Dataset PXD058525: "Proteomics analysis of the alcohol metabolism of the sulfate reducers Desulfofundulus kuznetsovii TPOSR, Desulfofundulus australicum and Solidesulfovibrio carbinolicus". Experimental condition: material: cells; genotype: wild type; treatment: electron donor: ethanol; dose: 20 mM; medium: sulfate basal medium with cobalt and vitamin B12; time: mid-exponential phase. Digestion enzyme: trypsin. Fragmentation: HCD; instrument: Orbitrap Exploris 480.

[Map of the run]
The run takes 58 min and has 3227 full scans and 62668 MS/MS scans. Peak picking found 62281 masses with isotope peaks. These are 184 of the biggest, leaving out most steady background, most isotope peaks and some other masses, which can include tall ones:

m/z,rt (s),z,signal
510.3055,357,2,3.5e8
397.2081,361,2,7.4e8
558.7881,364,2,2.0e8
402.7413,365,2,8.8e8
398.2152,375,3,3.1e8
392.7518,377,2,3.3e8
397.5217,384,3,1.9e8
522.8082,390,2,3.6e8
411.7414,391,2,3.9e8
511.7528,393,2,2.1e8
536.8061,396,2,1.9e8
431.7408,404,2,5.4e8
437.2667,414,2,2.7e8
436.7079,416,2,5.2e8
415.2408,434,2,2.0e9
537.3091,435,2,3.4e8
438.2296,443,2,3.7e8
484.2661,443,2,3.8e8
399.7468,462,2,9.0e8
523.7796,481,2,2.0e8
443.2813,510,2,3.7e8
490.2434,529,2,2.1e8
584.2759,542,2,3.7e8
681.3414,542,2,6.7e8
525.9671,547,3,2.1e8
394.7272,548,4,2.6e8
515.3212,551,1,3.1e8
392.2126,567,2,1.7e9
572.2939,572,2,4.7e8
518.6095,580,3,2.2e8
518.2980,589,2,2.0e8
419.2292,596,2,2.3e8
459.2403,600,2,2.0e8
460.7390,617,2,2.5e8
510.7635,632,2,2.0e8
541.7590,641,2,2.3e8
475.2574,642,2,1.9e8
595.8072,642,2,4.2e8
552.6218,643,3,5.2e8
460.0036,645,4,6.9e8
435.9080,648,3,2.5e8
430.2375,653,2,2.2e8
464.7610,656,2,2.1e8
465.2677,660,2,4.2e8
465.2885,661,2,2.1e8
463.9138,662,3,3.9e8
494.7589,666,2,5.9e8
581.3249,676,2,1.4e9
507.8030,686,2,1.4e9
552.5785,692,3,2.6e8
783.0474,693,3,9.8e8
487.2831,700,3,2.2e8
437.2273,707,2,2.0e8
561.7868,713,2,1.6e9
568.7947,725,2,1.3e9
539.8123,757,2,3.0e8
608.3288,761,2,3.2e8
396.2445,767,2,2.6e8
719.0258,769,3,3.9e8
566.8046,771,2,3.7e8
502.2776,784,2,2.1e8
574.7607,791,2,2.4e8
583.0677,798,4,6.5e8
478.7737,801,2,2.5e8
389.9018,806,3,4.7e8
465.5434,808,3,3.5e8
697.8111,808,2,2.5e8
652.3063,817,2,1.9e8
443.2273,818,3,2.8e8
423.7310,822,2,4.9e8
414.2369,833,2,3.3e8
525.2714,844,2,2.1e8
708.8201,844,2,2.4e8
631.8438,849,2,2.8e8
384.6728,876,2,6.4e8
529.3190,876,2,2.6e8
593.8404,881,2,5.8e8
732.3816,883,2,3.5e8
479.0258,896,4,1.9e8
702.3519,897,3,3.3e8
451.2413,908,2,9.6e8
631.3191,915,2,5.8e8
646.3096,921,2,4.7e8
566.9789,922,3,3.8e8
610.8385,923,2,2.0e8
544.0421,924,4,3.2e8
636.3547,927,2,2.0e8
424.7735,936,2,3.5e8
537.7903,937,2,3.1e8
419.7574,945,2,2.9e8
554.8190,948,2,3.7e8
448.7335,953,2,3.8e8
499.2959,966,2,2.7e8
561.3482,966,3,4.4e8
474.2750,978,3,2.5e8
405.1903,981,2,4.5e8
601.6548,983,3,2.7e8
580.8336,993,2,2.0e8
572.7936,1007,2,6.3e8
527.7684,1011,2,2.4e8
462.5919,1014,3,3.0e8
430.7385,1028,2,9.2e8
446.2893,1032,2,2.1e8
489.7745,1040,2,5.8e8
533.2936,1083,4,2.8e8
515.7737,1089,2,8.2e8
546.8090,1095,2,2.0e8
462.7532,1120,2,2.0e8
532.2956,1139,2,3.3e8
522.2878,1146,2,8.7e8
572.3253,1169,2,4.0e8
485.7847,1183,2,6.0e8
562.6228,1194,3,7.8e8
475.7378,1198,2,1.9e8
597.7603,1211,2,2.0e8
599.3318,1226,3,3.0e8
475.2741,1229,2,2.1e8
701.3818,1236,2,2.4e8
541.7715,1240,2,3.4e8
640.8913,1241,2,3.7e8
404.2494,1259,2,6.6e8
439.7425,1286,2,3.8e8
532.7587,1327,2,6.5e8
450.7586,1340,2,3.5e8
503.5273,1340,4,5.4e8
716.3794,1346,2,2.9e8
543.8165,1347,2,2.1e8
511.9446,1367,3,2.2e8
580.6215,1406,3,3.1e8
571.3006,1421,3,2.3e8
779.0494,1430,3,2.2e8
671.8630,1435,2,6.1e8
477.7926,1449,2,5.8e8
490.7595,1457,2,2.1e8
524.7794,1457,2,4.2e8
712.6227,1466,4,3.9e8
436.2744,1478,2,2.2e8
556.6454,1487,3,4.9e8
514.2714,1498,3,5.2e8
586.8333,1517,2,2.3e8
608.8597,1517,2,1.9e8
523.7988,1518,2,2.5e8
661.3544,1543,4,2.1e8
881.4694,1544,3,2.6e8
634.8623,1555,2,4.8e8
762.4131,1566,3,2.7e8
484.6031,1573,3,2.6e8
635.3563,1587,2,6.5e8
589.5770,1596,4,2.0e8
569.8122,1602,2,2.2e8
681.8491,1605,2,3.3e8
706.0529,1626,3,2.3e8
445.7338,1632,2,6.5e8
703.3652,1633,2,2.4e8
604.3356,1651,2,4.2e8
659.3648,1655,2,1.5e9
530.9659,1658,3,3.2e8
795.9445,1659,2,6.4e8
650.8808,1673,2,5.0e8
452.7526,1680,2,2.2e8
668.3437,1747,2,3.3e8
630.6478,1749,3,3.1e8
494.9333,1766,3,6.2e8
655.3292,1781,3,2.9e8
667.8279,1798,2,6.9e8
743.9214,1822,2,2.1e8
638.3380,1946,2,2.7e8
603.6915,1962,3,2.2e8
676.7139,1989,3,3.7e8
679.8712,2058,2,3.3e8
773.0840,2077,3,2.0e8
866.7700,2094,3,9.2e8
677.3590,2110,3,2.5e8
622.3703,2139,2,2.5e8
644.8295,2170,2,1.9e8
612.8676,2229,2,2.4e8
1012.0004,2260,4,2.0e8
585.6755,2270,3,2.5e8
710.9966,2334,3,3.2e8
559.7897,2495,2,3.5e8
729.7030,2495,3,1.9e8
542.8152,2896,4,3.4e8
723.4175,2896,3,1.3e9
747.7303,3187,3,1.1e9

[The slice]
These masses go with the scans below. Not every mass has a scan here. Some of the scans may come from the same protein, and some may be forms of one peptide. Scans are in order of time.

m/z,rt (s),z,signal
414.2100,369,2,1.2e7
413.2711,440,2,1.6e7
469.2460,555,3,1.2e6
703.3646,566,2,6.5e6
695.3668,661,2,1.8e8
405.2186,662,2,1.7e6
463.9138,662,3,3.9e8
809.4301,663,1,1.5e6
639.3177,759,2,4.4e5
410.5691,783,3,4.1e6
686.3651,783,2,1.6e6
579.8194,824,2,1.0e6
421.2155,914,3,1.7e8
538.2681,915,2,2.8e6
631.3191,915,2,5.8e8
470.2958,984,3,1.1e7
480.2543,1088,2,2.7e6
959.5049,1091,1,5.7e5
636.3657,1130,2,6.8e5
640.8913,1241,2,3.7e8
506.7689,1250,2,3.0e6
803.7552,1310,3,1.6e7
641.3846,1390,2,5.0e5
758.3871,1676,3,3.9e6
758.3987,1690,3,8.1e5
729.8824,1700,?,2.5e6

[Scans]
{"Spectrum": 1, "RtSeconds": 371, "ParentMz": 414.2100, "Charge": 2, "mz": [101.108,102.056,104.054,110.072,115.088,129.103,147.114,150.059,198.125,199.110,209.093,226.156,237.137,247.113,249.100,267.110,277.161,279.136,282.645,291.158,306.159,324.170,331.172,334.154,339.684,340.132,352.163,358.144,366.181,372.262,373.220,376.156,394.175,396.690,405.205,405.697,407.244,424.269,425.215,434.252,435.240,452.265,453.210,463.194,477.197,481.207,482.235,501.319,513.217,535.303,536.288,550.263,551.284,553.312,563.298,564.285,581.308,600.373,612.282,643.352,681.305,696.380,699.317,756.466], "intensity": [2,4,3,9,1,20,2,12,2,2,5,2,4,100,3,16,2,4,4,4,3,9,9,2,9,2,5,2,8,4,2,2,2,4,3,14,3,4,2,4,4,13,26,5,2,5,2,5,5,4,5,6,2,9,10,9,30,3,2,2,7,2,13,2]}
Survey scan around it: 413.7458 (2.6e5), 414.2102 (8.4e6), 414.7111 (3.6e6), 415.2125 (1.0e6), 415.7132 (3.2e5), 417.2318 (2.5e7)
Match: KSVHEPM 99%
From: ATP synthase subunit alpha (atpA, A0A4P6HP40, Solidesulfovibrio carbinolicus)
Marked peaks:
ion	m/z
y2	247.113
b5	581.308
internal-SVHE	453.210
internal-HE	267.110
parent-NH3++	405.697
b4	452.265
y6	699.317
y1	150.059
b5-H2O	563.298
b5-NH3	564.285
b6++	339.684
internal-SVH	324.170
b6-NH3++	331.172
a5	553.312
immonium H	110.072
internal-VHE	366.181
y6-H2O	681.305
y4	513.217
immonium E	102.056
b5++	291.158
b5-NH3++	282.645
b4-NH3	435.240
a4	424.269
b4-H2O	434.252
internal-VH	237.137
immonium M	104.054
parent-H2O++	405.205
internal-SVH-H2O	306.159
internal-HE-H2O	249.100
b2-NH3	199.110
y3-H2O	358.144
a1	101.108
b2-H2O	198.125
y5	612.282
y3	376.156

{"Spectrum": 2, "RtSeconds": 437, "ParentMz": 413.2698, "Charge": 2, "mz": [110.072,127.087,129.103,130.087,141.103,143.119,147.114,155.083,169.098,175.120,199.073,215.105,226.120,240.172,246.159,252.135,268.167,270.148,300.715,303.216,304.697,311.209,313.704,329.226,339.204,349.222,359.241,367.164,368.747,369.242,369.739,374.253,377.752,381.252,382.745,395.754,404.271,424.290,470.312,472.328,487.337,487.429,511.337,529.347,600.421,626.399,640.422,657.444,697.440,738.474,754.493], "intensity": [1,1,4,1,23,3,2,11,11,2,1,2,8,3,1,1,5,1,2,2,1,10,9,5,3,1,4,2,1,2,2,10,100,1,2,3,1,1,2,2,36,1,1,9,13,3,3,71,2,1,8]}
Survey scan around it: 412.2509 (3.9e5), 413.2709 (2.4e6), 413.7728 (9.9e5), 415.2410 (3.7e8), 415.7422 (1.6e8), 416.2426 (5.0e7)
Match: APGIIARK 99%
From: ATP synthase subunit alpha (atpA, A0A4P6HP40, Solidesulfovibrio carbinolicus)
Marked peaks:
ion	m/z
y7++	377.752
y6	657.444
y4	487.337
a2	141.103
y5	600.421
b2	169.098
internal-PG	155.083
a4	311.209
y3	374.253
b3	226.120
y7	754.493
internal-PGI	268.167
y6++	329.226
y1-H2O	129.103
b4	339.204
y6-NH3	640.422
y1	147.114
y5++	300.715
y2	303.216
y4-NH3	470.312
y7-NH3++	369.242
internal-PG-CO	127.087
y1-NH3	130.087
internal-PGII	381.252

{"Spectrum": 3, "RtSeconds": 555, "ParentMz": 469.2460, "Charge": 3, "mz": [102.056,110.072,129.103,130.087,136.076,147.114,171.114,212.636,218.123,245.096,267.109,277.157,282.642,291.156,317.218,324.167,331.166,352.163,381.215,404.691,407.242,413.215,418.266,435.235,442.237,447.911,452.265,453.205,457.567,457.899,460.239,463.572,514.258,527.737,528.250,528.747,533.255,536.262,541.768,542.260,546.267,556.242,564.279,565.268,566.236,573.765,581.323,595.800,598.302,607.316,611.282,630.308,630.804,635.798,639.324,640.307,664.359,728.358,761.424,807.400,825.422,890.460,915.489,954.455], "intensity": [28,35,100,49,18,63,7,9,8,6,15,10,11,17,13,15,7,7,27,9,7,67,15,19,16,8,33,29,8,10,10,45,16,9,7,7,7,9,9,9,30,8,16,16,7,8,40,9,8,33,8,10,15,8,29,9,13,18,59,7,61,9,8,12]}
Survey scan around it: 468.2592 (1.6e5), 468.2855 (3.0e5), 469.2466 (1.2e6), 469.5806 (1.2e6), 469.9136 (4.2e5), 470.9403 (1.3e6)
Compared with scan 1, the neutral mass is about 578.31 Da heavier. Shared peaks include that scan's b4 and b5++. Shifted by that mass: scan 1's y1 to 728.358 (y6 here), y2 to 825.422 (y7 here), y3 to 954.455 (y8 here).
Match: KSVHEPM(+15.99)YTGLK 99%
From: ATP synthase subunit alpha (atpA, A0A4P6HP40, Solidesulfovibrio carbinolicus)
Marked peaks:
ion	m/z
y1-H2O	129.103
y7++	413.215
y1	147.114
y7	825.422
y7-CH4SO	761.424
y1-NH3	130.087
parent-NH3+++	463.572
y5	581.323
immonium H	110.072
b4	452.265
y11-CH4SO++	607.316
y9++	546.267
y11++	639.324
immonium E	102.056
y7-CH4SO++	381.215
b4-NH3	435.235
immonium Y	136.076
y6	728.358
b5++	291.156
b5-NH3	564.279
internal-HE	267.109
y4	418.266
internal-SVH	324.167
y11-NH3++	630.804
y3	317.218
y8	954.455
b5-NH3++	282.642
b11++	630.308
b7-NH3++	404.691
y10++	595.800
y8-CH4SO	890.460
parent-CH4SO+++	447.911
b4-NH3++	218.123
b10++	573.765
internal-GL	171.114
b6-NH3++	331.166
y7-H2O	807.400
internal-PM(+15.99)	245.096

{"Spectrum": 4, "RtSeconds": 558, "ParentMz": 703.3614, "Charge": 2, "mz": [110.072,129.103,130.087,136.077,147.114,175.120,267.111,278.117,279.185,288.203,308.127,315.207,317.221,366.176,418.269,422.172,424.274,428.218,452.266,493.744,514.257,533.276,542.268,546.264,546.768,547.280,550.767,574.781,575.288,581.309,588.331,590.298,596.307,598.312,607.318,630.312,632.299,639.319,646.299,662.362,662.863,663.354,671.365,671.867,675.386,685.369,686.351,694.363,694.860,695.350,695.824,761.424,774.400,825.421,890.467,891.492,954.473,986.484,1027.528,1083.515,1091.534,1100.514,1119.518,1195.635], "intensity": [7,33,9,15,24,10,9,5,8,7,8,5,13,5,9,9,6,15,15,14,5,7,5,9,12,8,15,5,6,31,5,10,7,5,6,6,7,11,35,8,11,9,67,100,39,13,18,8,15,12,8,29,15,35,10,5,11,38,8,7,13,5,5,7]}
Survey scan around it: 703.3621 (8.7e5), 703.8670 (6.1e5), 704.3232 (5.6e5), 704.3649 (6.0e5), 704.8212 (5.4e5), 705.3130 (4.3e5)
Same neutral mass as scan 3, in a different charge state and at about the same time. The peaks in common include that scan's b11++, y1, y3, y4, y7, y8, y9++ and y11++.
Match: KSVHEPM(+15.99)YTGLK 90%
From: ATP synthase subunit alpha (atpA, A0A4P6HP40, Solidesulfovibrio carbinolicus)
Marked peaks:
ion	m/z
parent-CH4SO++ iso1	671.867
parent-CH4SO++	671.365
y7	825.421
y1-H2O	129.103
b5	581.309
y7-CH4SO	761.424
y1	147.114
b4	452.266
immonium Y	136.077
parent-NH3++	694.860
y9	1091.534
y3	317.221
y9++ iso1	546.768
y8	954.473
y11++	639.319
y8-CH4SO	890.467
y1-NH3	130.087
y4	418.269
y9++	546.264
y9-CH4SO	1027.528
parent-H2O++	694.363
immonium H	110.072
y11-CH4SO++	607.318
b11++	630.312
b3	315.207

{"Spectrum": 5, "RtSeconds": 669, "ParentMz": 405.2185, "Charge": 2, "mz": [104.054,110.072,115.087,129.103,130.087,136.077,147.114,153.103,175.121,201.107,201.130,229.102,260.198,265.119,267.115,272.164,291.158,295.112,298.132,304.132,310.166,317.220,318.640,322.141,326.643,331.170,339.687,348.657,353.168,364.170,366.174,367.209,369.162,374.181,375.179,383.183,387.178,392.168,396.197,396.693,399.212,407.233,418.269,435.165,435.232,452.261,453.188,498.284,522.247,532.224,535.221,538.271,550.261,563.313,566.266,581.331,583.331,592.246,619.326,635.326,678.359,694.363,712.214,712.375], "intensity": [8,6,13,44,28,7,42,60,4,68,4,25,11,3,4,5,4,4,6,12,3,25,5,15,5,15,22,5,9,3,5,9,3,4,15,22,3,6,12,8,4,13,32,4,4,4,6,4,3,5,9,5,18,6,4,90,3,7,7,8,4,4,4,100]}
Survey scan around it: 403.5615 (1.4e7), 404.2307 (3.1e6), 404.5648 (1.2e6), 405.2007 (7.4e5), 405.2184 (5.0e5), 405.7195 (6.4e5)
Against scan 4, the neutral mass is about 596.29 Da lighter. Shared peaks include scan 4's y1, y3 and y4.
Match: PMYTGLK 99%
From: ATP synthase subunit alpha (atpA, A0A4P6HP40, Solidesulfovibrio carbinolicus)
Marked peaks:
ion	m/z
y6	712.375
y5	581.331
a2	201.107
y1-H2O	129.103
y1	147.114
y4	418.269
y1-NH3	130.087
b2	229.102
y3	317.220
internal-YTG	322.141
internal-YTG-H2O	304.132
y2	260.198
immonium M	104.054
immonium Y	136.077
b3	392.168
internal-TGL	272.164
b5-H2O	532.224
internal-MY	295.112
y6-H2O	694.363
internal-MY-CO	267.115
a3	364.170
internal-YT	265.119

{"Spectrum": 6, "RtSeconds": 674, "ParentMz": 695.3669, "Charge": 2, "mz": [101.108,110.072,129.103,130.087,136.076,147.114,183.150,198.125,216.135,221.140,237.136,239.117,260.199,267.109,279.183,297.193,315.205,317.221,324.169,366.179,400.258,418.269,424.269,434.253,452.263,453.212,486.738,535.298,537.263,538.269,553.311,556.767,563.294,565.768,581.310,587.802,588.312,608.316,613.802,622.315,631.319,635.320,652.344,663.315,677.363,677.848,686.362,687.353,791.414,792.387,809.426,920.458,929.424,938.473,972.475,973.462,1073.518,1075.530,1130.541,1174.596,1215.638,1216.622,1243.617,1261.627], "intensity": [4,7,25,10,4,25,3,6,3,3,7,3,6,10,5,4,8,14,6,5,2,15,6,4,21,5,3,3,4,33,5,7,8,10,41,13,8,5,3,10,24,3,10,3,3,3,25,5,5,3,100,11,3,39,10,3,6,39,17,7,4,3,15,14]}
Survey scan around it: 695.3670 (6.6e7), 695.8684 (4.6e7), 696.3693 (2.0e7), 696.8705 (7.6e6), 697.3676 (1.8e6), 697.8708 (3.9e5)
Against scan 4, this peptide measures about 15.99 Da lighter. The peaks in common include that scan's b3, b4, b5, y1, y3 and y4. Moved by the same mass, divided by the ion's charge: that scan's b11++ to 622.315, y7 to 809.426, y8 to 938.473, y9 to 1075.530, y9++ to 538.269.
Match: KSVHEPMYTGLK 99%
From: ATP synthase subunit alpha (atpA, A0A4P6HP40, Solidesulfovibrio carbinolicus)
Marked peaks:
ion	m/z
y7	809.426
b5	581.310
y8	938.473
y9	1075.530
y9++	538.269
y1	147.114
parent-H2O++	686.362
y1-H2O	129.103
y11++	631.319
b4	452.263
b10	1130.541
y4	418.269
b11	1243.617
y11	1261.627
y3	317.221
y10++	587.802
y8-H2O	920.458
b10++	565.768
internal-HE	267.109
b11++	622.315
y1-NH3	130.087
b8	972.475
b5-H2O	563.294
b3	315.205
y10	1174.596
immonium H	110.072
b10-H2O++	556.767
internal-VH	237.136
internal-SVH	324.169
y2	260.199
b2-H2O	198.125
a4	424.269
b9	1073.518
a5	553.311
internal-SVHE	453.212
y7-H2O	791.414
internal-VHE	366.179
b4-H2O	434.253
b3-H2O	297.193
a1	101.108
b9++	537.263
immonium Y	136.076
b2	216.135
b7-NH3	792.387
internal-HE-CO	239.117
b8++	486.738
b11-NH3++	613.802
y4-H2O	400.258

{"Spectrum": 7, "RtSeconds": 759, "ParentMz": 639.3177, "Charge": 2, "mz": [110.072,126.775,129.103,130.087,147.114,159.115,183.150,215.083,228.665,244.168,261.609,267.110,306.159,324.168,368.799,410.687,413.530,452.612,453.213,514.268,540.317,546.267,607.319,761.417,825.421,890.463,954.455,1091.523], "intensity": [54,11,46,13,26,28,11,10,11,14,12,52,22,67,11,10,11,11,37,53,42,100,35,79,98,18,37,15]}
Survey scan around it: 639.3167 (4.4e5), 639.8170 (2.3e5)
Relative to scan 4, the neutral mass is about 128.09 Da lighter. Shared peaks include that scan's y1, y7, y8, y9 and y9++. Moved by the same mass: scan 4's b5 to 453.213 (b4 here).
Match: SVHEPM(+15.99)YTGLK 90%
From: ATP synthase subunit alpha (atpA, A0A4P6HP40, Solidesulfovibrio carbinolicus)
Marked peaks:
ion	m/z
y9++	546.267
y7	825.421
b3	324.168
immonium H	110.072
y9-CH4SO++	514.268
internal-HE	267.110
y1-H2O	129.103
y8	954.455
b4	453.213
parent-CH4SO++	607.319
a2	159.115
y1	147.114
b3-H2O	306.159
y8-CH4SO	890.463
y9	1091.523
y1-NH3	130.087

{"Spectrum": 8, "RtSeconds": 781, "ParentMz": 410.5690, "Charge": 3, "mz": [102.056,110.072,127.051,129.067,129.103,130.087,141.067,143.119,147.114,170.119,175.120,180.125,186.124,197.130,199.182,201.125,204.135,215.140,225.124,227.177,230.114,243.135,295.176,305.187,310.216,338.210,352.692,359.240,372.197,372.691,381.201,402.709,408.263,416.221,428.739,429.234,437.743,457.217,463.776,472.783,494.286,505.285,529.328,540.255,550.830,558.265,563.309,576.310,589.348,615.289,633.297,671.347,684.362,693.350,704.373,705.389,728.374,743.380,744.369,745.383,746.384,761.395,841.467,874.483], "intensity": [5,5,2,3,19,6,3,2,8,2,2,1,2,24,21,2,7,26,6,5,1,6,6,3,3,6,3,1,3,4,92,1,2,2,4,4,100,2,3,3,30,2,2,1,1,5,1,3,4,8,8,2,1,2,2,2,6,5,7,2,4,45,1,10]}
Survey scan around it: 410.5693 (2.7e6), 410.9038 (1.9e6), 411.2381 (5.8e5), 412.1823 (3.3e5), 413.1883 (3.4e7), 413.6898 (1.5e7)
Match: ELILGDRQTGK 50% or ELIIGDRQTGK 50%
The sequence fits with Ile and with Leu.
From: ATP synthase subunit alpha (atpA, A0A4P6HP40, Solidesulfovibrio carbinolicus)
Marked peaks (first sequence):
ion	m/z
y8++	437.743
y7++	381.201
y7	761.395
y9++	494.286
a2	215.140
internal-LI-CO	199.182
y1-H2O	129.103
y8	874.483
y1	147.114
y2	204.135
y7-NH3	744.369
y5++	295.176
b2	243.135
y1-NH3	130.087
b3-H2O	338.210
b2-H2O	225.124
y7-H2O	743.380
a1	102.056
internal-LI	227.177
y8-NH3++	429.234
y7-NH3++	372.691
y5	589.348
y8-H2O++	428.739
y7-H2O++	372.197
y6++	352.692
y3	305.187
y2-H2O	186.124
y6	704.373
internal-GDRQ	457.217
y4-NH3	416.221
y10++	550.830
internal-QT	230.114

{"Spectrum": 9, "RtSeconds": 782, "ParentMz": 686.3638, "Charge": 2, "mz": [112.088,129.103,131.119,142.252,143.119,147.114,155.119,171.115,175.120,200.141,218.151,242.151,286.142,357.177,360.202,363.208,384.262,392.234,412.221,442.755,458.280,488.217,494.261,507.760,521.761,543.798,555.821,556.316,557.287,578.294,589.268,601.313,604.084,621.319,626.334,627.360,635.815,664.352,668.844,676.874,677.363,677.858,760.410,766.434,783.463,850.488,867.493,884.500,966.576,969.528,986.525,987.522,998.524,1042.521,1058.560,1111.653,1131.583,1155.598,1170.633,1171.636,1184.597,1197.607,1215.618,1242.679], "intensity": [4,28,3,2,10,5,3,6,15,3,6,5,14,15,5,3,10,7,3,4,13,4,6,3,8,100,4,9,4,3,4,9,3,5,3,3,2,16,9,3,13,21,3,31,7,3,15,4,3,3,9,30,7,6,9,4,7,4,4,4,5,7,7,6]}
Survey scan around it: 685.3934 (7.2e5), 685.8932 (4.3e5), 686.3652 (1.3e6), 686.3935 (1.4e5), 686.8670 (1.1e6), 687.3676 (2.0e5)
Match: AVDAMTPIGRGQR 99%
From: ATP synthase subunit alpha (atpA, A0A4P6HP40, Solidesulfovibrio carbinolicus)
Marked peaks:
ion	m/z
y10++	543.798
y7-NH3	766.434
parent-NH3++	677.858
y1	175.120
y8-NH3	867.493
b4	357.177
b3	286.142
parent-H2O++	677.363
a2	143.119
y11++	601.313
y7++	392.234
y7	783.463
b12	1197.607
y9-NH3	998.524
b2	171.115
y11-NH3	1184.597
y3	360.202
y8++	442.755
y8	884.500
b5	488.217
b6	589.268
immonium R-NH3	112.088

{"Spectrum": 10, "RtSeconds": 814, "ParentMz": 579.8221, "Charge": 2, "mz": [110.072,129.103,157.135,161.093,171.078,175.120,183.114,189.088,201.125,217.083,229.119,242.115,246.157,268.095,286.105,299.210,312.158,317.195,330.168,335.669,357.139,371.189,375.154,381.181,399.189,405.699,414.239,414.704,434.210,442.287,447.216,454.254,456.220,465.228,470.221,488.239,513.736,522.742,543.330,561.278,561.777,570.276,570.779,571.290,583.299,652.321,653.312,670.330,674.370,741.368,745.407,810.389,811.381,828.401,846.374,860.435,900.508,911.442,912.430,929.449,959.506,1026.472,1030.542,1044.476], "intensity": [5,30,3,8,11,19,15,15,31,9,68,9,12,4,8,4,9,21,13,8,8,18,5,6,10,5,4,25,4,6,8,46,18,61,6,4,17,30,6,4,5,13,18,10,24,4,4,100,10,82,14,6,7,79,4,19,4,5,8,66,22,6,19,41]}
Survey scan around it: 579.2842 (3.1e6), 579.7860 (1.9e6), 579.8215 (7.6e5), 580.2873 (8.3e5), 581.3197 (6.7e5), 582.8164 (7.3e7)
Match: KAVDAMTPIGR 90%
From: ATP synthase subunit alpha (atpA, A0A4P6HP40, Solidesulfovibrio carbinolicus)
Marked peaks:
ion	m/z
y9	959.506
y1	175.120
y8	860.435
y10	1030.542
b2-NH3	183.114
y7	745.407
y6	674.370
y5	543.330
b3	299.210
b4	414.239

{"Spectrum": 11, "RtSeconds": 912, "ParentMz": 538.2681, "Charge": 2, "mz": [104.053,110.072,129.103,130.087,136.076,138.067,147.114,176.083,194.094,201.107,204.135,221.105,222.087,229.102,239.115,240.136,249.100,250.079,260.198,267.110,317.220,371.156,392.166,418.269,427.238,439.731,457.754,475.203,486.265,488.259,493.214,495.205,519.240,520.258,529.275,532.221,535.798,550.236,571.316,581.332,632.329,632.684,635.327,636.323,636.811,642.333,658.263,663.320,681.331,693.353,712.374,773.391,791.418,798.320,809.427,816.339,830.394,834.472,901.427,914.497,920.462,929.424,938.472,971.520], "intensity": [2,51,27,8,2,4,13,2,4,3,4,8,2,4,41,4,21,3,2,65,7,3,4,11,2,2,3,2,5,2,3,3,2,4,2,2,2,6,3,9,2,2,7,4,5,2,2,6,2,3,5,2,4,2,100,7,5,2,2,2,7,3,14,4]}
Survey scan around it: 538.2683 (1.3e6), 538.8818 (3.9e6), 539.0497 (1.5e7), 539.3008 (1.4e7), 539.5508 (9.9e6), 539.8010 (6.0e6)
Relative to scan 5, the neutral mass is about 266.10 Da heavier. The peaks in common include scan 5's y1, y2, y3, y4, y5 and y6. Moved by the same mass: scan 5's b2 to 495.205 (b4 here), b3 to 658.263 (b5 here).
Match: HEPMYTGLK 99%
From: ATP synthase subunit alpha (atpA, A0A4P6HP40, Solidesulfovibrio carbinolicus)
Marked peaks:
ion	m/z
y7	809.427
b2	267.110
immonium H	110.072
a2	239.115
y1-H2O	129.103
b2-H2O	249.100
y8	938.472
y1	147.114
y4	418.269
y5	581.332
y1-NH3	130.087
b7	816.339
y8-H2O	920.462
y3	317.220
internal-PMYTGL	663.320
internal-PMYTG	550.236
y6	712.374
y7-H2O	791.418
internal-PM	229.102
internal-PMY	392.166
internal-PMYT	493.214
internal-PM-CO	201.107
b8	929.424
b6-H2O++	371.156
b4	495.205
immonium Y	136.076
y2	260.198
a8	901.427
immonium M	104.053
b5	658.263

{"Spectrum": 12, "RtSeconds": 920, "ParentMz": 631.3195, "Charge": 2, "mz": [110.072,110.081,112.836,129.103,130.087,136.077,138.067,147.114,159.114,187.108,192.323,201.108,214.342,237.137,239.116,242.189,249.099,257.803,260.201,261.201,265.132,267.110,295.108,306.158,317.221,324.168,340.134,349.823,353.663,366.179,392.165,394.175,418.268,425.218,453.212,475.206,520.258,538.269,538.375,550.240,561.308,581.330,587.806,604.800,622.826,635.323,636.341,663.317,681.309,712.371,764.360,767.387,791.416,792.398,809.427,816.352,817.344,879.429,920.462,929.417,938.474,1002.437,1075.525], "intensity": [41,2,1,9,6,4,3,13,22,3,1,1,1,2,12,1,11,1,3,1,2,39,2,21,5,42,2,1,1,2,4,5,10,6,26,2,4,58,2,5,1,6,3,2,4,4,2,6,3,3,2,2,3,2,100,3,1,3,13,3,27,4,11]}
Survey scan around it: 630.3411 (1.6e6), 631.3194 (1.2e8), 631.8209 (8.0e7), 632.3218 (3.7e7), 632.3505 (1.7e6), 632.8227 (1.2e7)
Relative to scan 7, the neutral mass is about 16.00 Da lighter. Recurring here: scan 7's b3, b4 and y1. Moved by the same mass, divided by the ion's charge: that scan's y7 to 809.427, y8 to 938.474, y9 to 1075.525, y9++ to 538.269.
Match: SVHEPMYTGLK 99%
From: ATP synthase subunit alpha (atpA, A0A4P6HP40, Solidesulfovibrio carbinolicus)
Marked peaks:
ion	m/z
y7	809.427
y9++	538.269
b3	324.168
immonium H	110.072
internal-HE	267.110
y8	938.474
b4	453.212
a2	159.114
b3-H2O	306.158
y1	147.114
y8-H2O	920.462
internal-HE-CO	239.116
y9	1075.525
internal-HE-H2O	249.099
y4	418.268
y1-H2O	129.103
y1-NH3	130.087
y5	581.330
internal-PMYTGL	663.317
a4	425.218
y3	317.221
internal-PMYTG	550.240
internal-PMY	392.165
immonium Y	136.077
b9	1002.437
y7-H2O	791.416
y6	712.371
b2	187.108
y2	260.201
b6	681.309
y10++	587.806
internal-VHE	366.179
internal-VH	237.137
y7-NH3	792.398
y2-H2O	242.189

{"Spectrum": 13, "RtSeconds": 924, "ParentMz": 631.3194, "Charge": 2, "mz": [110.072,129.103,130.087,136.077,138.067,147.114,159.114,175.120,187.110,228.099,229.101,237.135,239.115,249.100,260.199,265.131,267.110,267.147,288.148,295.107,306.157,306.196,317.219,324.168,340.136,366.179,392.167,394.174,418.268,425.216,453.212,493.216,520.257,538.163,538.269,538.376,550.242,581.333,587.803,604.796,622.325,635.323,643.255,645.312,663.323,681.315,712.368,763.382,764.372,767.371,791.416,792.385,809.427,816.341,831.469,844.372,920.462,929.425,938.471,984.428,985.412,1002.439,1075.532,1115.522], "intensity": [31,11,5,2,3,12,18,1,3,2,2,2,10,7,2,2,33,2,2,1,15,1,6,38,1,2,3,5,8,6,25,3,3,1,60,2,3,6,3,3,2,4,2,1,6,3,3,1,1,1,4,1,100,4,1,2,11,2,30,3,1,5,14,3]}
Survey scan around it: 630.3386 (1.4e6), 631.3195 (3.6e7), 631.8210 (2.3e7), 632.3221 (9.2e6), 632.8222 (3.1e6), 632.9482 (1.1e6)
The same precursor as scan 12 and at about the same time. Recurring here: scan 12's y4, y5, y6, y7, y8, y9, y9++ and y10++.
Match: SVHEPMYTGLK 99%
From: ATP synthase subunit alpha (atpA, A0A4P6HP40, Solidesulfovibrio carbinolicus)
Marked peaks:
ion	m/z
y7	809.427
y9++	538.269
b3	324.168
internal-HE	267.110
immonium H	110.072
y8	938.471
b4	453.212
a2	159.114
b3-H2O	306.157
y9	1075.532
y1	147.114
y8-H2O	920.462
y1-H2O	129.103
internal-HE-CO	239.115
y4	418.268
internal-HE-H2O	249.100
y5	581.333
a4	425.216
internal-PMYTGL	663.323
y3	317.219
y1-NH3	130.087
b9	1002.439
y7-H2O	791.416
y6	712.368
b2	187.110
b10	1115.522
y10++	587.803
internal-PMY	392.167
b9-H2O	984.428
internal-PMYT	493.216
internal-VH	237.135
y2	260.199
b7	844.372
internal-PM	229.101
internal-VHE	366.179
immonium Y	136.077

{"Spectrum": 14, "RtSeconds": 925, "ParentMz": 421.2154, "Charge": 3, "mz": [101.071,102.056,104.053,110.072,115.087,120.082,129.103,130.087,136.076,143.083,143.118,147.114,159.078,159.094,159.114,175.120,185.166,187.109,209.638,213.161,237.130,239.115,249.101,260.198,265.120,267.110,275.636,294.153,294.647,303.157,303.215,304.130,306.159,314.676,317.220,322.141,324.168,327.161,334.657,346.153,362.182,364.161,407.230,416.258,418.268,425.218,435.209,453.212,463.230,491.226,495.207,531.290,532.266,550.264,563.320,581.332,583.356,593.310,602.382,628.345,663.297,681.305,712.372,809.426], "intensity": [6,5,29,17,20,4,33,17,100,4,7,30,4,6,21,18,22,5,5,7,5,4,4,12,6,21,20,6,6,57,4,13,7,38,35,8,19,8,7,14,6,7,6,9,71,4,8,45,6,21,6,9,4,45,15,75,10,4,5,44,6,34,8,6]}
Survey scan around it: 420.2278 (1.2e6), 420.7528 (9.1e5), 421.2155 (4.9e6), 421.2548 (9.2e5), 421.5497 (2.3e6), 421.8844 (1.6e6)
Same neutral mass as scan 12, in a different charge state and at about the same time. Recurring here: scan 12's b6, y1, y2, y3, y4, y5, y6 and y7.
Match: SVHEPMYTGLK 99%
From: ATP synthase subunit alpha (atpA, A0A4P6HP40, Solidesulfovibrio carbinolicus)
Marked peaks:
ion	m/z
immonium Y	136.076
y5	581.332
y4	418.268
b5	550.264
b4	453.212
y3	317.220
b6	681.305
y1-H2O	129.103
y1	147.114
immonium M	104.053
y3++	159.114
internal-HE	267.110
b5++	275.636
b3	324.168
immonium H	110.072
y1-NH3	130.087
y5-H2O	563.320
internal-HEP-H2O	346.153
internal-YTG-H2O	304.130
y2	260.198
internal-YTG	322.141
y6	712.372
b3-H2O	306.159
internal-HEP	364.161
internal-HEPM	495.207
internal-YT	265.120
y7	809.426
b6-H2O	663.297
internal-VHEP	463.230
immonium E	102.056
b2	187.109
y4++	209.638
internal-HE-CO	239.115
a4	425.218
internal-TG	159.078
internal-HE-H2O	249.101

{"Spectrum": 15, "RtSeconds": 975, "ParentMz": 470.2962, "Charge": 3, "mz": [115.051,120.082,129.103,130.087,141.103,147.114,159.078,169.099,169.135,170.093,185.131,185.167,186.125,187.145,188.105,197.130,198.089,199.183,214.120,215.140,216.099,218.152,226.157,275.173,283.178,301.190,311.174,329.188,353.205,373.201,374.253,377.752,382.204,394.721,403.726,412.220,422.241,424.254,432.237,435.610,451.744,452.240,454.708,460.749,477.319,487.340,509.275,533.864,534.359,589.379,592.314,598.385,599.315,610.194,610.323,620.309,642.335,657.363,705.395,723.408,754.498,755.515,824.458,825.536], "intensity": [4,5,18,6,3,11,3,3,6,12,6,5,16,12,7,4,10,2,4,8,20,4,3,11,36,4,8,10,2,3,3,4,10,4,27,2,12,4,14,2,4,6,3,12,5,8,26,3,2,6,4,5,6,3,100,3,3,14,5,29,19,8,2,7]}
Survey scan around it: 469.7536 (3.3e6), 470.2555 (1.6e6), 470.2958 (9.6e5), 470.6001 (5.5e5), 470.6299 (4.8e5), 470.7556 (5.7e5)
Compared with scan 2, the neutral mass is about 583.34 Da heavier. Shared peaks include that scan's y1, y3, y4, y7 and y7++.
Match: NVEIKAPGIIARK 99%
From: ATP synthase subunit alpha (atpA, A0A4P6HP40, Solidesulfovibrio carbinolicus)
Marked peaks:
ion	m/z
y7	754.498
y1-H2O	129.103
a2	186.125
y1	147.114
y4	487.340
y8	825.536
y1-NH3	130.087
y11-H2O++	589.379
y11++	598.385
y9++	477.319
b2	214.120
y7++	377.752
y3	374.253
y10++	533.864
Looks chimeric with: GGTLTSFGAK [z=2] - b2 115.051, b3 216.099, y2 218.152, y3 275.173, y4 422.241, y5 509.275, y6 610.323, y7 723.408, y8 824.458

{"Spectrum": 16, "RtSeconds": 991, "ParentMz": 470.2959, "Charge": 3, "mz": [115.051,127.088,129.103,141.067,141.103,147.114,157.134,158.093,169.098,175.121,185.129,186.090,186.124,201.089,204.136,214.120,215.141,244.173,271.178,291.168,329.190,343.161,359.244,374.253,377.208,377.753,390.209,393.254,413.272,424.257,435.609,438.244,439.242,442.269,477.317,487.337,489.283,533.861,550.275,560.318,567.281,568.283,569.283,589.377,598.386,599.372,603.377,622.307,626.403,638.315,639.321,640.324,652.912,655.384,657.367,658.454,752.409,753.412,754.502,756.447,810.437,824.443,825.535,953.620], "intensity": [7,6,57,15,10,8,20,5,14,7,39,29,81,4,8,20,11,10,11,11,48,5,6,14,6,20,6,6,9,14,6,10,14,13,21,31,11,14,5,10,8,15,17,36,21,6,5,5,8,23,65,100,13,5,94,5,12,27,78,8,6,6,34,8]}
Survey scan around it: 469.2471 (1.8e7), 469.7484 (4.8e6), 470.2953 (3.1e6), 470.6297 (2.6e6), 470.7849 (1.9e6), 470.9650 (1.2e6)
The same precursor as scan 15 and at about the same time. The peaks in common include scan 15's y3, y4, y7, y7++, y8, y9++, y10++ and y11++.
Match: NVEIKAPGIIARK 99%
From: ATP synthase subunit alpha (atpA, A0A4P6HP40, Solidesulfovibrio carbinolicus)
Marked peaks:
ion	m/z
a2	186.124
y7	754.502
y1-H2O	129.103
y11-H2O++	589.377
y8	825.535
y4	487.337
y11++	598.386
y9++	477.317
b2	214.120
y7++	377.753
y3	374.253
y10++	533.861
internal-EIKA	442.269
y4++	244.173
y8++	413.272
y1	147.114
b6	655.384
b3	343.161
Looks chimeric with: GGAIAEFSGK [z=2] - b2 115.051, b3 186.090, y2 204.136, y3 291.168, y5 567.281, y6 638.315

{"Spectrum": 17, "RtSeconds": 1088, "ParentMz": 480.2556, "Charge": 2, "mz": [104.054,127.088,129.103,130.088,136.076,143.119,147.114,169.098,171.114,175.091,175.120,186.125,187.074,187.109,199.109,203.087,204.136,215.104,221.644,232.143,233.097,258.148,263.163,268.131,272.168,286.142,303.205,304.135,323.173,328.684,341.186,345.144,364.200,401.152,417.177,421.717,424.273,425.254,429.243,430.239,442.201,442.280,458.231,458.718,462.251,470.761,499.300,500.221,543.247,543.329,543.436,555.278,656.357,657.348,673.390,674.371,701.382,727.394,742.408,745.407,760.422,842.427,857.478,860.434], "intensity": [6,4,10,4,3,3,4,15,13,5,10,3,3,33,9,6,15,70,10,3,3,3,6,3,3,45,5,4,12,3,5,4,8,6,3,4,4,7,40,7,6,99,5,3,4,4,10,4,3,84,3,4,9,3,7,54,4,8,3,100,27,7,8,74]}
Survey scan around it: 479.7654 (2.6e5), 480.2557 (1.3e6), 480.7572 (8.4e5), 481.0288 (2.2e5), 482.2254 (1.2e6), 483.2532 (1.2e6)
Relative to scan 10, this peptide measures about 199.13 Da lighter. Recurring here: that scan's y1, y5, y6, y7 and y8. Shifted by that mass: that scan's b4 to 215.104 (b2 here).
Match: VDAMTPIGR 99%
From: ATP synthase subunit alpha (atpA, A0A4P6HP40, Solidesulfovibrio carbinolicus)
Marked peaks:
ion	m/z
y7	745.407
y4	442.280
y5	543.329
y8	860.434
b2	215.104
y6	674.371
b3	286.142
a2	187.109
internal-IG	171.114
y1	175.120
y4++	221.644
internal-TP	199.109
y6-H2O	656.357
y7-H2O	727.394
y7-H2O++	364.200
y8-H2O	842.427
y4-NH3	425.254
y5-H2O++	263.163
internal-AM	203.087
immonium M	104.054
internal-AM-CO	175.091
y8-H2O++	421.717
internal-AMT	304.135
b5-H2O	500.221
y4-H2O	424.273
y2	232.143
internal-IG-CO	143.119
y5++	272.168
a3	258.148
y6-H2O++	328.684
internal-MT	233.097
internal-DA	187.074
y6-NH3	657.348
b3-H2O	268.131

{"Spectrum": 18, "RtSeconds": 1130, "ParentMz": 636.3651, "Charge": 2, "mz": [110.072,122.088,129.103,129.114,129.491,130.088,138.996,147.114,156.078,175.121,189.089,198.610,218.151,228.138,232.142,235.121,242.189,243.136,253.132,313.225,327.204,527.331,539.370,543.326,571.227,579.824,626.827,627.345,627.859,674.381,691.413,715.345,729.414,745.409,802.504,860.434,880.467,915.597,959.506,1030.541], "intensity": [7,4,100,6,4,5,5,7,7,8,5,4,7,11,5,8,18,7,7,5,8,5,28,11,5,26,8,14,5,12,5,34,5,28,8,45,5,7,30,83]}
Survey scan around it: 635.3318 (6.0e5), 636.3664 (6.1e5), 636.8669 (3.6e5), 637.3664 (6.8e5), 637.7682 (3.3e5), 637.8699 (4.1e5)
Compared with scan 10, the neutral mass is about 113.09 Da heavier. The peaks in common include scan 10's y1, y5, y7, y8, y9 and y10.
Match: LKAVDAMTPIGR 99%
From: ATP synthase subunit alpha (atpA, A0A4P6HP40, Solidesulfovibrio carbinolicus)
Marked peaks:
ion	m/z
y10	1030.541
y8	860.434
y9	959.506
y7	745.409
y11++	579.824
b2	242.189
y5	543.326
y1	175.121
immonium R	129.114
y2	232.142
parent-NH3++	627.859
b3	313.225

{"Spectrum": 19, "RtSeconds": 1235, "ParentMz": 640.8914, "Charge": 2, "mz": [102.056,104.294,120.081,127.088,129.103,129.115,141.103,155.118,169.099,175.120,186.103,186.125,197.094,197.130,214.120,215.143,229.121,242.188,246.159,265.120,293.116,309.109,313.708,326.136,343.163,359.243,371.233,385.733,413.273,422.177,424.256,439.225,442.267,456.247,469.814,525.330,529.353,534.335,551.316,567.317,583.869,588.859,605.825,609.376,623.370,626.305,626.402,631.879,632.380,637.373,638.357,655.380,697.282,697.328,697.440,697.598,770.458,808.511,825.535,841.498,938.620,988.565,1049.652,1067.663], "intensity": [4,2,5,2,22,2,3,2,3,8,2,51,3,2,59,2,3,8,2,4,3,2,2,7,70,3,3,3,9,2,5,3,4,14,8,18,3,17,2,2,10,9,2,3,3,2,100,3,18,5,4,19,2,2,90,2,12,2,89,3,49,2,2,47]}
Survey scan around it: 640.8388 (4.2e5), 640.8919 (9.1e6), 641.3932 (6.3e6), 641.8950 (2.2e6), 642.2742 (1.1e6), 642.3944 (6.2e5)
Compared with scan 16, the neutral mass is about 128.10 Da lighter. Shared peaks include that scan's b2, b3 and b6. Shifted by that mass, divided by the ion's charge: scan 16's y3 to 246.159 (y2 here), y4 to 359.243 (y3 here), y7 to 626.402 (y6 here), y7++ to 313.708 (y6++ here), y8 to 697.440 (y7 here).
Match: NVEIKAPGIIAR 99%
From: ATP synthase subunit alpha (atpA, A0A4P6HP40, Solidesulfovibrio carbinolicus)
Marked peaks:
ion	m/z
y6	626.402
y7	697.440
y8	825.535
b3	343.163
b2	214.120
a2	186.125
y9	938.620
y10	1067.663
b6	655.380
parent-NH3++	632.380
y10-H2O++	525.330
y10++	534.335
b4	456.247
y11++	583.869
y8++	413.273
y9++	469.814
internal-IK	242.188
y1	175.120
b3-NH3	326.136
b6-H2O	637.373
immonium E	102.056
b6-NH3	638.357
internal-EIKA	442.267
internal-VE	229.121
internal-AP-CO	141.103
b4-NH3	439.225
internal-AP	169.099
internal-EIK	371.233
b2-NH3	197.094
y5	529.353
y3	359.243
y6-NH3	609.376
y10-H2O	1049.652
b5-NH3	567.317
y8-NH3	808.511
y2	246.159
immonium R	129.115
y6++	313.708

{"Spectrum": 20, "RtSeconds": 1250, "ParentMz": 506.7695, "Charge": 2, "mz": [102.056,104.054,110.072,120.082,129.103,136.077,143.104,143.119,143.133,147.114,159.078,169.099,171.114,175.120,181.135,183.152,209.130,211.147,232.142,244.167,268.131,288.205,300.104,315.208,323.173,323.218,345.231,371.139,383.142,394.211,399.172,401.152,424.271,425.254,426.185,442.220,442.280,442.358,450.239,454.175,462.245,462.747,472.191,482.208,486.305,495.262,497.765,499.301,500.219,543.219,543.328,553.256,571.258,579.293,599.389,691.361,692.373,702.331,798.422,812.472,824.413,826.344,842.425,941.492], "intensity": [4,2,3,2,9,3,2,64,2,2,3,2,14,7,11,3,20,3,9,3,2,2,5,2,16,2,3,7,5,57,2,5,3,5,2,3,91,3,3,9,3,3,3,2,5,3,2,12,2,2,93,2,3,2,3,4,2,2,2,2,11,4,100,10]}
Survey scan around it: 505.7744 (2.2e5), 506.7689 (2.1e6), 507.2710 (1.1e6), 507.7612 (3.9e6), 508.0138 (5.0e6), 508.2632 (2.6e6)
Relative to scan 17, the neutral mass is about 53.03 Da heavier. The peaks in common include scan 17's y1, y2, y4 and y5. Shifted by that mass: scan 17's b2 to 268.131 (b3 here).
Match: AVD(-18.01)AMTPIGR 85%
From: ATP synthase subunit alpha (atpA, A0A4P6HP40, Solidesulfovibrio carbinolicus)
Marked peaks:
ion	m/z
y8	842.425
y5	543.328
y4	442.280
a2	143.119
b2	171.114
y8-H2O	824.413
y9	941.492
y2	232.142
y1	175.120
internal-D(-18.01)AM	300.104
internal-D(-18.01)AMT	401.152
y4-NH3	425.254
internal-PI-CO	183.152
b6	571.258
internal-PI	211.147
y4-H2O	424.271
y9-H2O++ iso1	462.747
y9-H2O++	462.245
y3	345.231
immonium M	104.054
internal-VD(-18.01)AM	399.172
b3	268.131
parent-H2O++	497.765

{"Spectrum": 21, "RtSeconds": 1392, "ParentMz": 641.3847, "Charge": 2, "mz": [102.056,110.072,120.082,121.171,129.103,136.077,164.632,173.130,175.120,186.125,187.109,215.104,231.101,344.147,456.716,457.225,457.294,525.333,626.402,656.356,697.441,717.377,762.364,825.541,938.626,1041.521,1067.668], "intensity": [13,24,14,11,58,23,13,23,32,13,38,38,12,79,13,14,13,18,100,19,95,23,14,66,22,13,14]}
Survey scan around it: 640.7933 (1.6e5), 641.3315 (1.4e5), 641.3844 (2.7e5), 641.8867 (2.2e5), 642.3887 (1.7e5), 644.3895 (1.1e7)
Compared with scan 19, this peptide measures about 0.99 Da heavier. Recurring here: that scan's y1, y6, y7, y8, y9 and y10. Shifted by that mass: that scan's b2 to 215.104, b3 to 344.147, b4 to 457.225, b6 to 656.356.
Match: N(+0.98)VEIKAPGIIAR 95%
From: ATP synthase subunit alpha (atpA, A0A4P6HP40, Solidesulfovibrio carbinolicus)
Marked peaks:
ion	m/z
y6	626.402
y7	697.441
b3	344.147
y8	825.541
b2	215.104
a2	187.109
y1	175.120
y9	938.626
b6	656.356
y10-H2O++	525.333
b4	457.225
y10	1067.668
immonium E	102.056

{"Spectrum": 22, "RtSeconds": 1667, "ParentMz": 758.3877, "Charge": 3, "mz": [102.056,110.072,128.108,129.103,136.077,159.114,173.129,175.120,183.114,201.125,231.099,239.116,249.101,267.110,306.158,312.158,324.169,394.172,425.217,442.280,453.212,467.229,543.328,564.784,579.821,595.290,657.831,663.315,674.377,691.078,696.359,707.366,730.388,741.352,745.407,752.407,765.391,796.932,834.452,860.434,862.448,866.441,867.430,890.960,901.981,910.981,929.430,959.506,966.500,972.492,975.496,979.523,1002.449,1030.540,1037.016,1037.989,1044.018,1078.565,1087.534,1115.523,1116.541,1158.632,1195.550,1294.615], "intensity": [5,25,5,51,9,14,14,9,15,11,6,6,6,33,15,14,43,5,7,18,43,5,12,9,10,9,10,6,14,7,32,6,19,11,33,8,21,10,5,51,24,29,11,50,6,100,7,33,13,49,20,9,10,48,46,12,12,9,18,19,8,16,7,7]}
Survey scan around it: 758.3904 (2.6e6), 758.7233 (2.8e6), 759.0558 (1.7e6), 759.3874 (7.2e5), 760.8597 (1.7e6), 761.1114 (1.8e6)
Compared with scan 18, this peptide measures about 1001.43 Da heavier. Recurring here: scan 18's y1, y5, y7, y8, y9, y10 and y11++.
Match: SVHEPMYTGLKAVDAMTPIGR 99%
From: ATP synthase subunit alpha (atpA, A0A4P6HP40, Solidesulfovibrio carbinolicus)
Marked peaks:
ion	m/z
y17++	910.981
y8	860.434
y10	1030.540
b3	324.169
b4	453.212
y7	745.407
internal-HE	267.110
y9	959.506
y19+++	696.359
immonium H	110.072
y16++	862.448
y18++	975.496
b10	1115.523
a10	1087.534
y4	442.280
y11	1158.632
b3-H2O	306.158
y6	674.377
a2	159.114
y18-H2O++	966.500
y19++	1044.018
y5	543.328
b12++	657.831
y11++	579.821
b9	1002.449
y15++	796.932
immonium Y	136.077
y1	175.120
a4	425.217
y17-H2O++	901.981
b13++	707.366
internal-HE-CO	239.116
internal-HE-H2O	249.101
immonium E	102.056

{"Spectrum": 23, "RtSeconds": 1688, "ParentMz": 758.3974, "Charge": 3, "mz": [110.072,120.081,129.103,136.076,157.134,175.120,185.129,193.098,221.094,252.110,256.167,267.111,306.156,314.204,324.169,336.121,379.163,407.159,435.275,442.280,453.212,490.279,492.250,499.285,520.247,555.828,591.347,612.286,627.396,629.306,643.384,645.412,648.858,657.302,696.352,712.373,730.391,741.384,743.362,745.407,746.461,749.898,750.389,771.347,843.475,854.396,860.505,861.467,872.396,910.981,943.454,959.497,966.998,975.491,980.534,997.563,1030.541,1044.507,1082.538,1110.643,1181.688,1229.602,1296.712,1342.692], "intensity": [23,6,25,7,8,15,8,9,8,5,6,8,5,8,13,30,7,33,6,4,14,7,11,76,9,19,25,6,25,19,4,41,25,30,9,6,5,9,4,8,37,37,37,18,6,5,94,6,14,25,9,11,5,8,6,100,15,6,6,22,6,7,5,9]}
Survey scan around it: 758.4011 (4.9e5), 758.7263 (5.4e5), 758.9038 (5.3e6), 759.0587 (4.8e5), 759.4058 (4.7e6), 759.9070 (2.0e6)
Same precursor as scan 22 and at about the same time. Shared peaks include that scan's y1, y4, y7, y9, y10, y17++, y18++ and y19+++.
Match: SVHEPMYTGLKAVDAMTPIGR 90%
From: ATP synthase subunit alpha (atpA, A0A4P6HP40, Solidesulfovibrio carbinolicus)
Marked peaks:
ion	m/z
y17++	910.981
immonium H	110.072
y1	175.120
y10	1030.541
b4	453.212
b3	324.169
y9	959.497
y19+++	696.352
y18++	975.491
y7	745.407
immonium Y	136.076
b3-H2O	306.156
y4	442.280
Looks chimeric with: GYDALHNTPLFIR [z=2] - b2 221.094, b3 336.121, b4 407.159, y3 435.275, b5 520.247, y5 645.412, b6 657.302, y6 746.461, b7 771.347, y7 860.505, b8 872.396, y8 997.563, b10 1082.538, y9 1110.643, y10 1181.688, b11 1229.602, y11 1296.712, b12 1342.692

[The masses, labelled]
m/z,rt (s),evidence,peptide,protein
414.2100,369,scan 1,KSVHEPM,atpA
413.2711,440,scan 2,APGIIARK,atpA
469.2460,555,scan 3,KSVHEPM(+15.99)YTGLK,atpA
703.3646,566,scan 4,KSVHEPM(+15.99)YTGLK,atpA
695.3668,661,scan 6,KSVHEPMYTGLK,atpA
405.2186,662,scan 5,PMYTGLK,atpA
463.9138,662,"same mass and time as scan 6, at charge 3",KSVHEPMYTGLK,atpA
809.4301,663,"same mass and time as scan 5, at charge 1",PMYTGLK,atpA
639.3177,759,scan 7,SVHEPM(+15.99)YTGLK,atpA
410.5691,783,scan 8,ELILGDRQTGK (I or L uncertain),atpA
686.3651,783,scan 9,AVDAMTPIGRGQR,atpA
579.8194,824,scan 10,KAVDAMTPIGR,atpA
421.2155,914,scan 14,SVHEPMYTGLK,atpA
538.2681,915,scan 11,HEPMYTGLK,atpA
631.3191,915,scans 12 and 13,SVHEPMYTGLK,atpA
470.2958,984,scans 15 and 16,NVEIKAPGIIARK,atpA
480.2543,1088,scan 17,VDAMTPIGR,atpA
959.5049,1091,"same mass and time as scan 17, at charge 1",VDAMTPIGR,atpA
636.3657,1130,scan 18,LKAVDAMTPIGR,atpA
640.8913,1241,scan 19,NVEIKAPGIIAR,atpA
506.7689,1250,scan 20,AVD(-18.01)AMTPIGR,atpA
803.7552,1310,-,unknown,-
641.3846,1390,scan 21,N(+0.98)VEIKAPGIIAR,atpA
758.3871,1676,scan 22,SVHEPMYTGLKAVDAMTPIGR,atpA
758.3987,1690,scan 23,SVHEPMYTGLKAVDAMTPIGR,atpA
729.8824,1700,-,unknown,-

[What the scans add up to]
- Scans 1, 2, 3, 4, 5, 6, 7, 8, 9, 10, 11, 12, 13, 14, 15, 16, 17, 18, 19, 20, 21, 22 and 23: 15 peptides of ATP synthase subunit alpha (atpA, A0A4P6HP40, Solidesulfovibrio carbinolicus). These scans cover residues 128-175 of its 502 residues.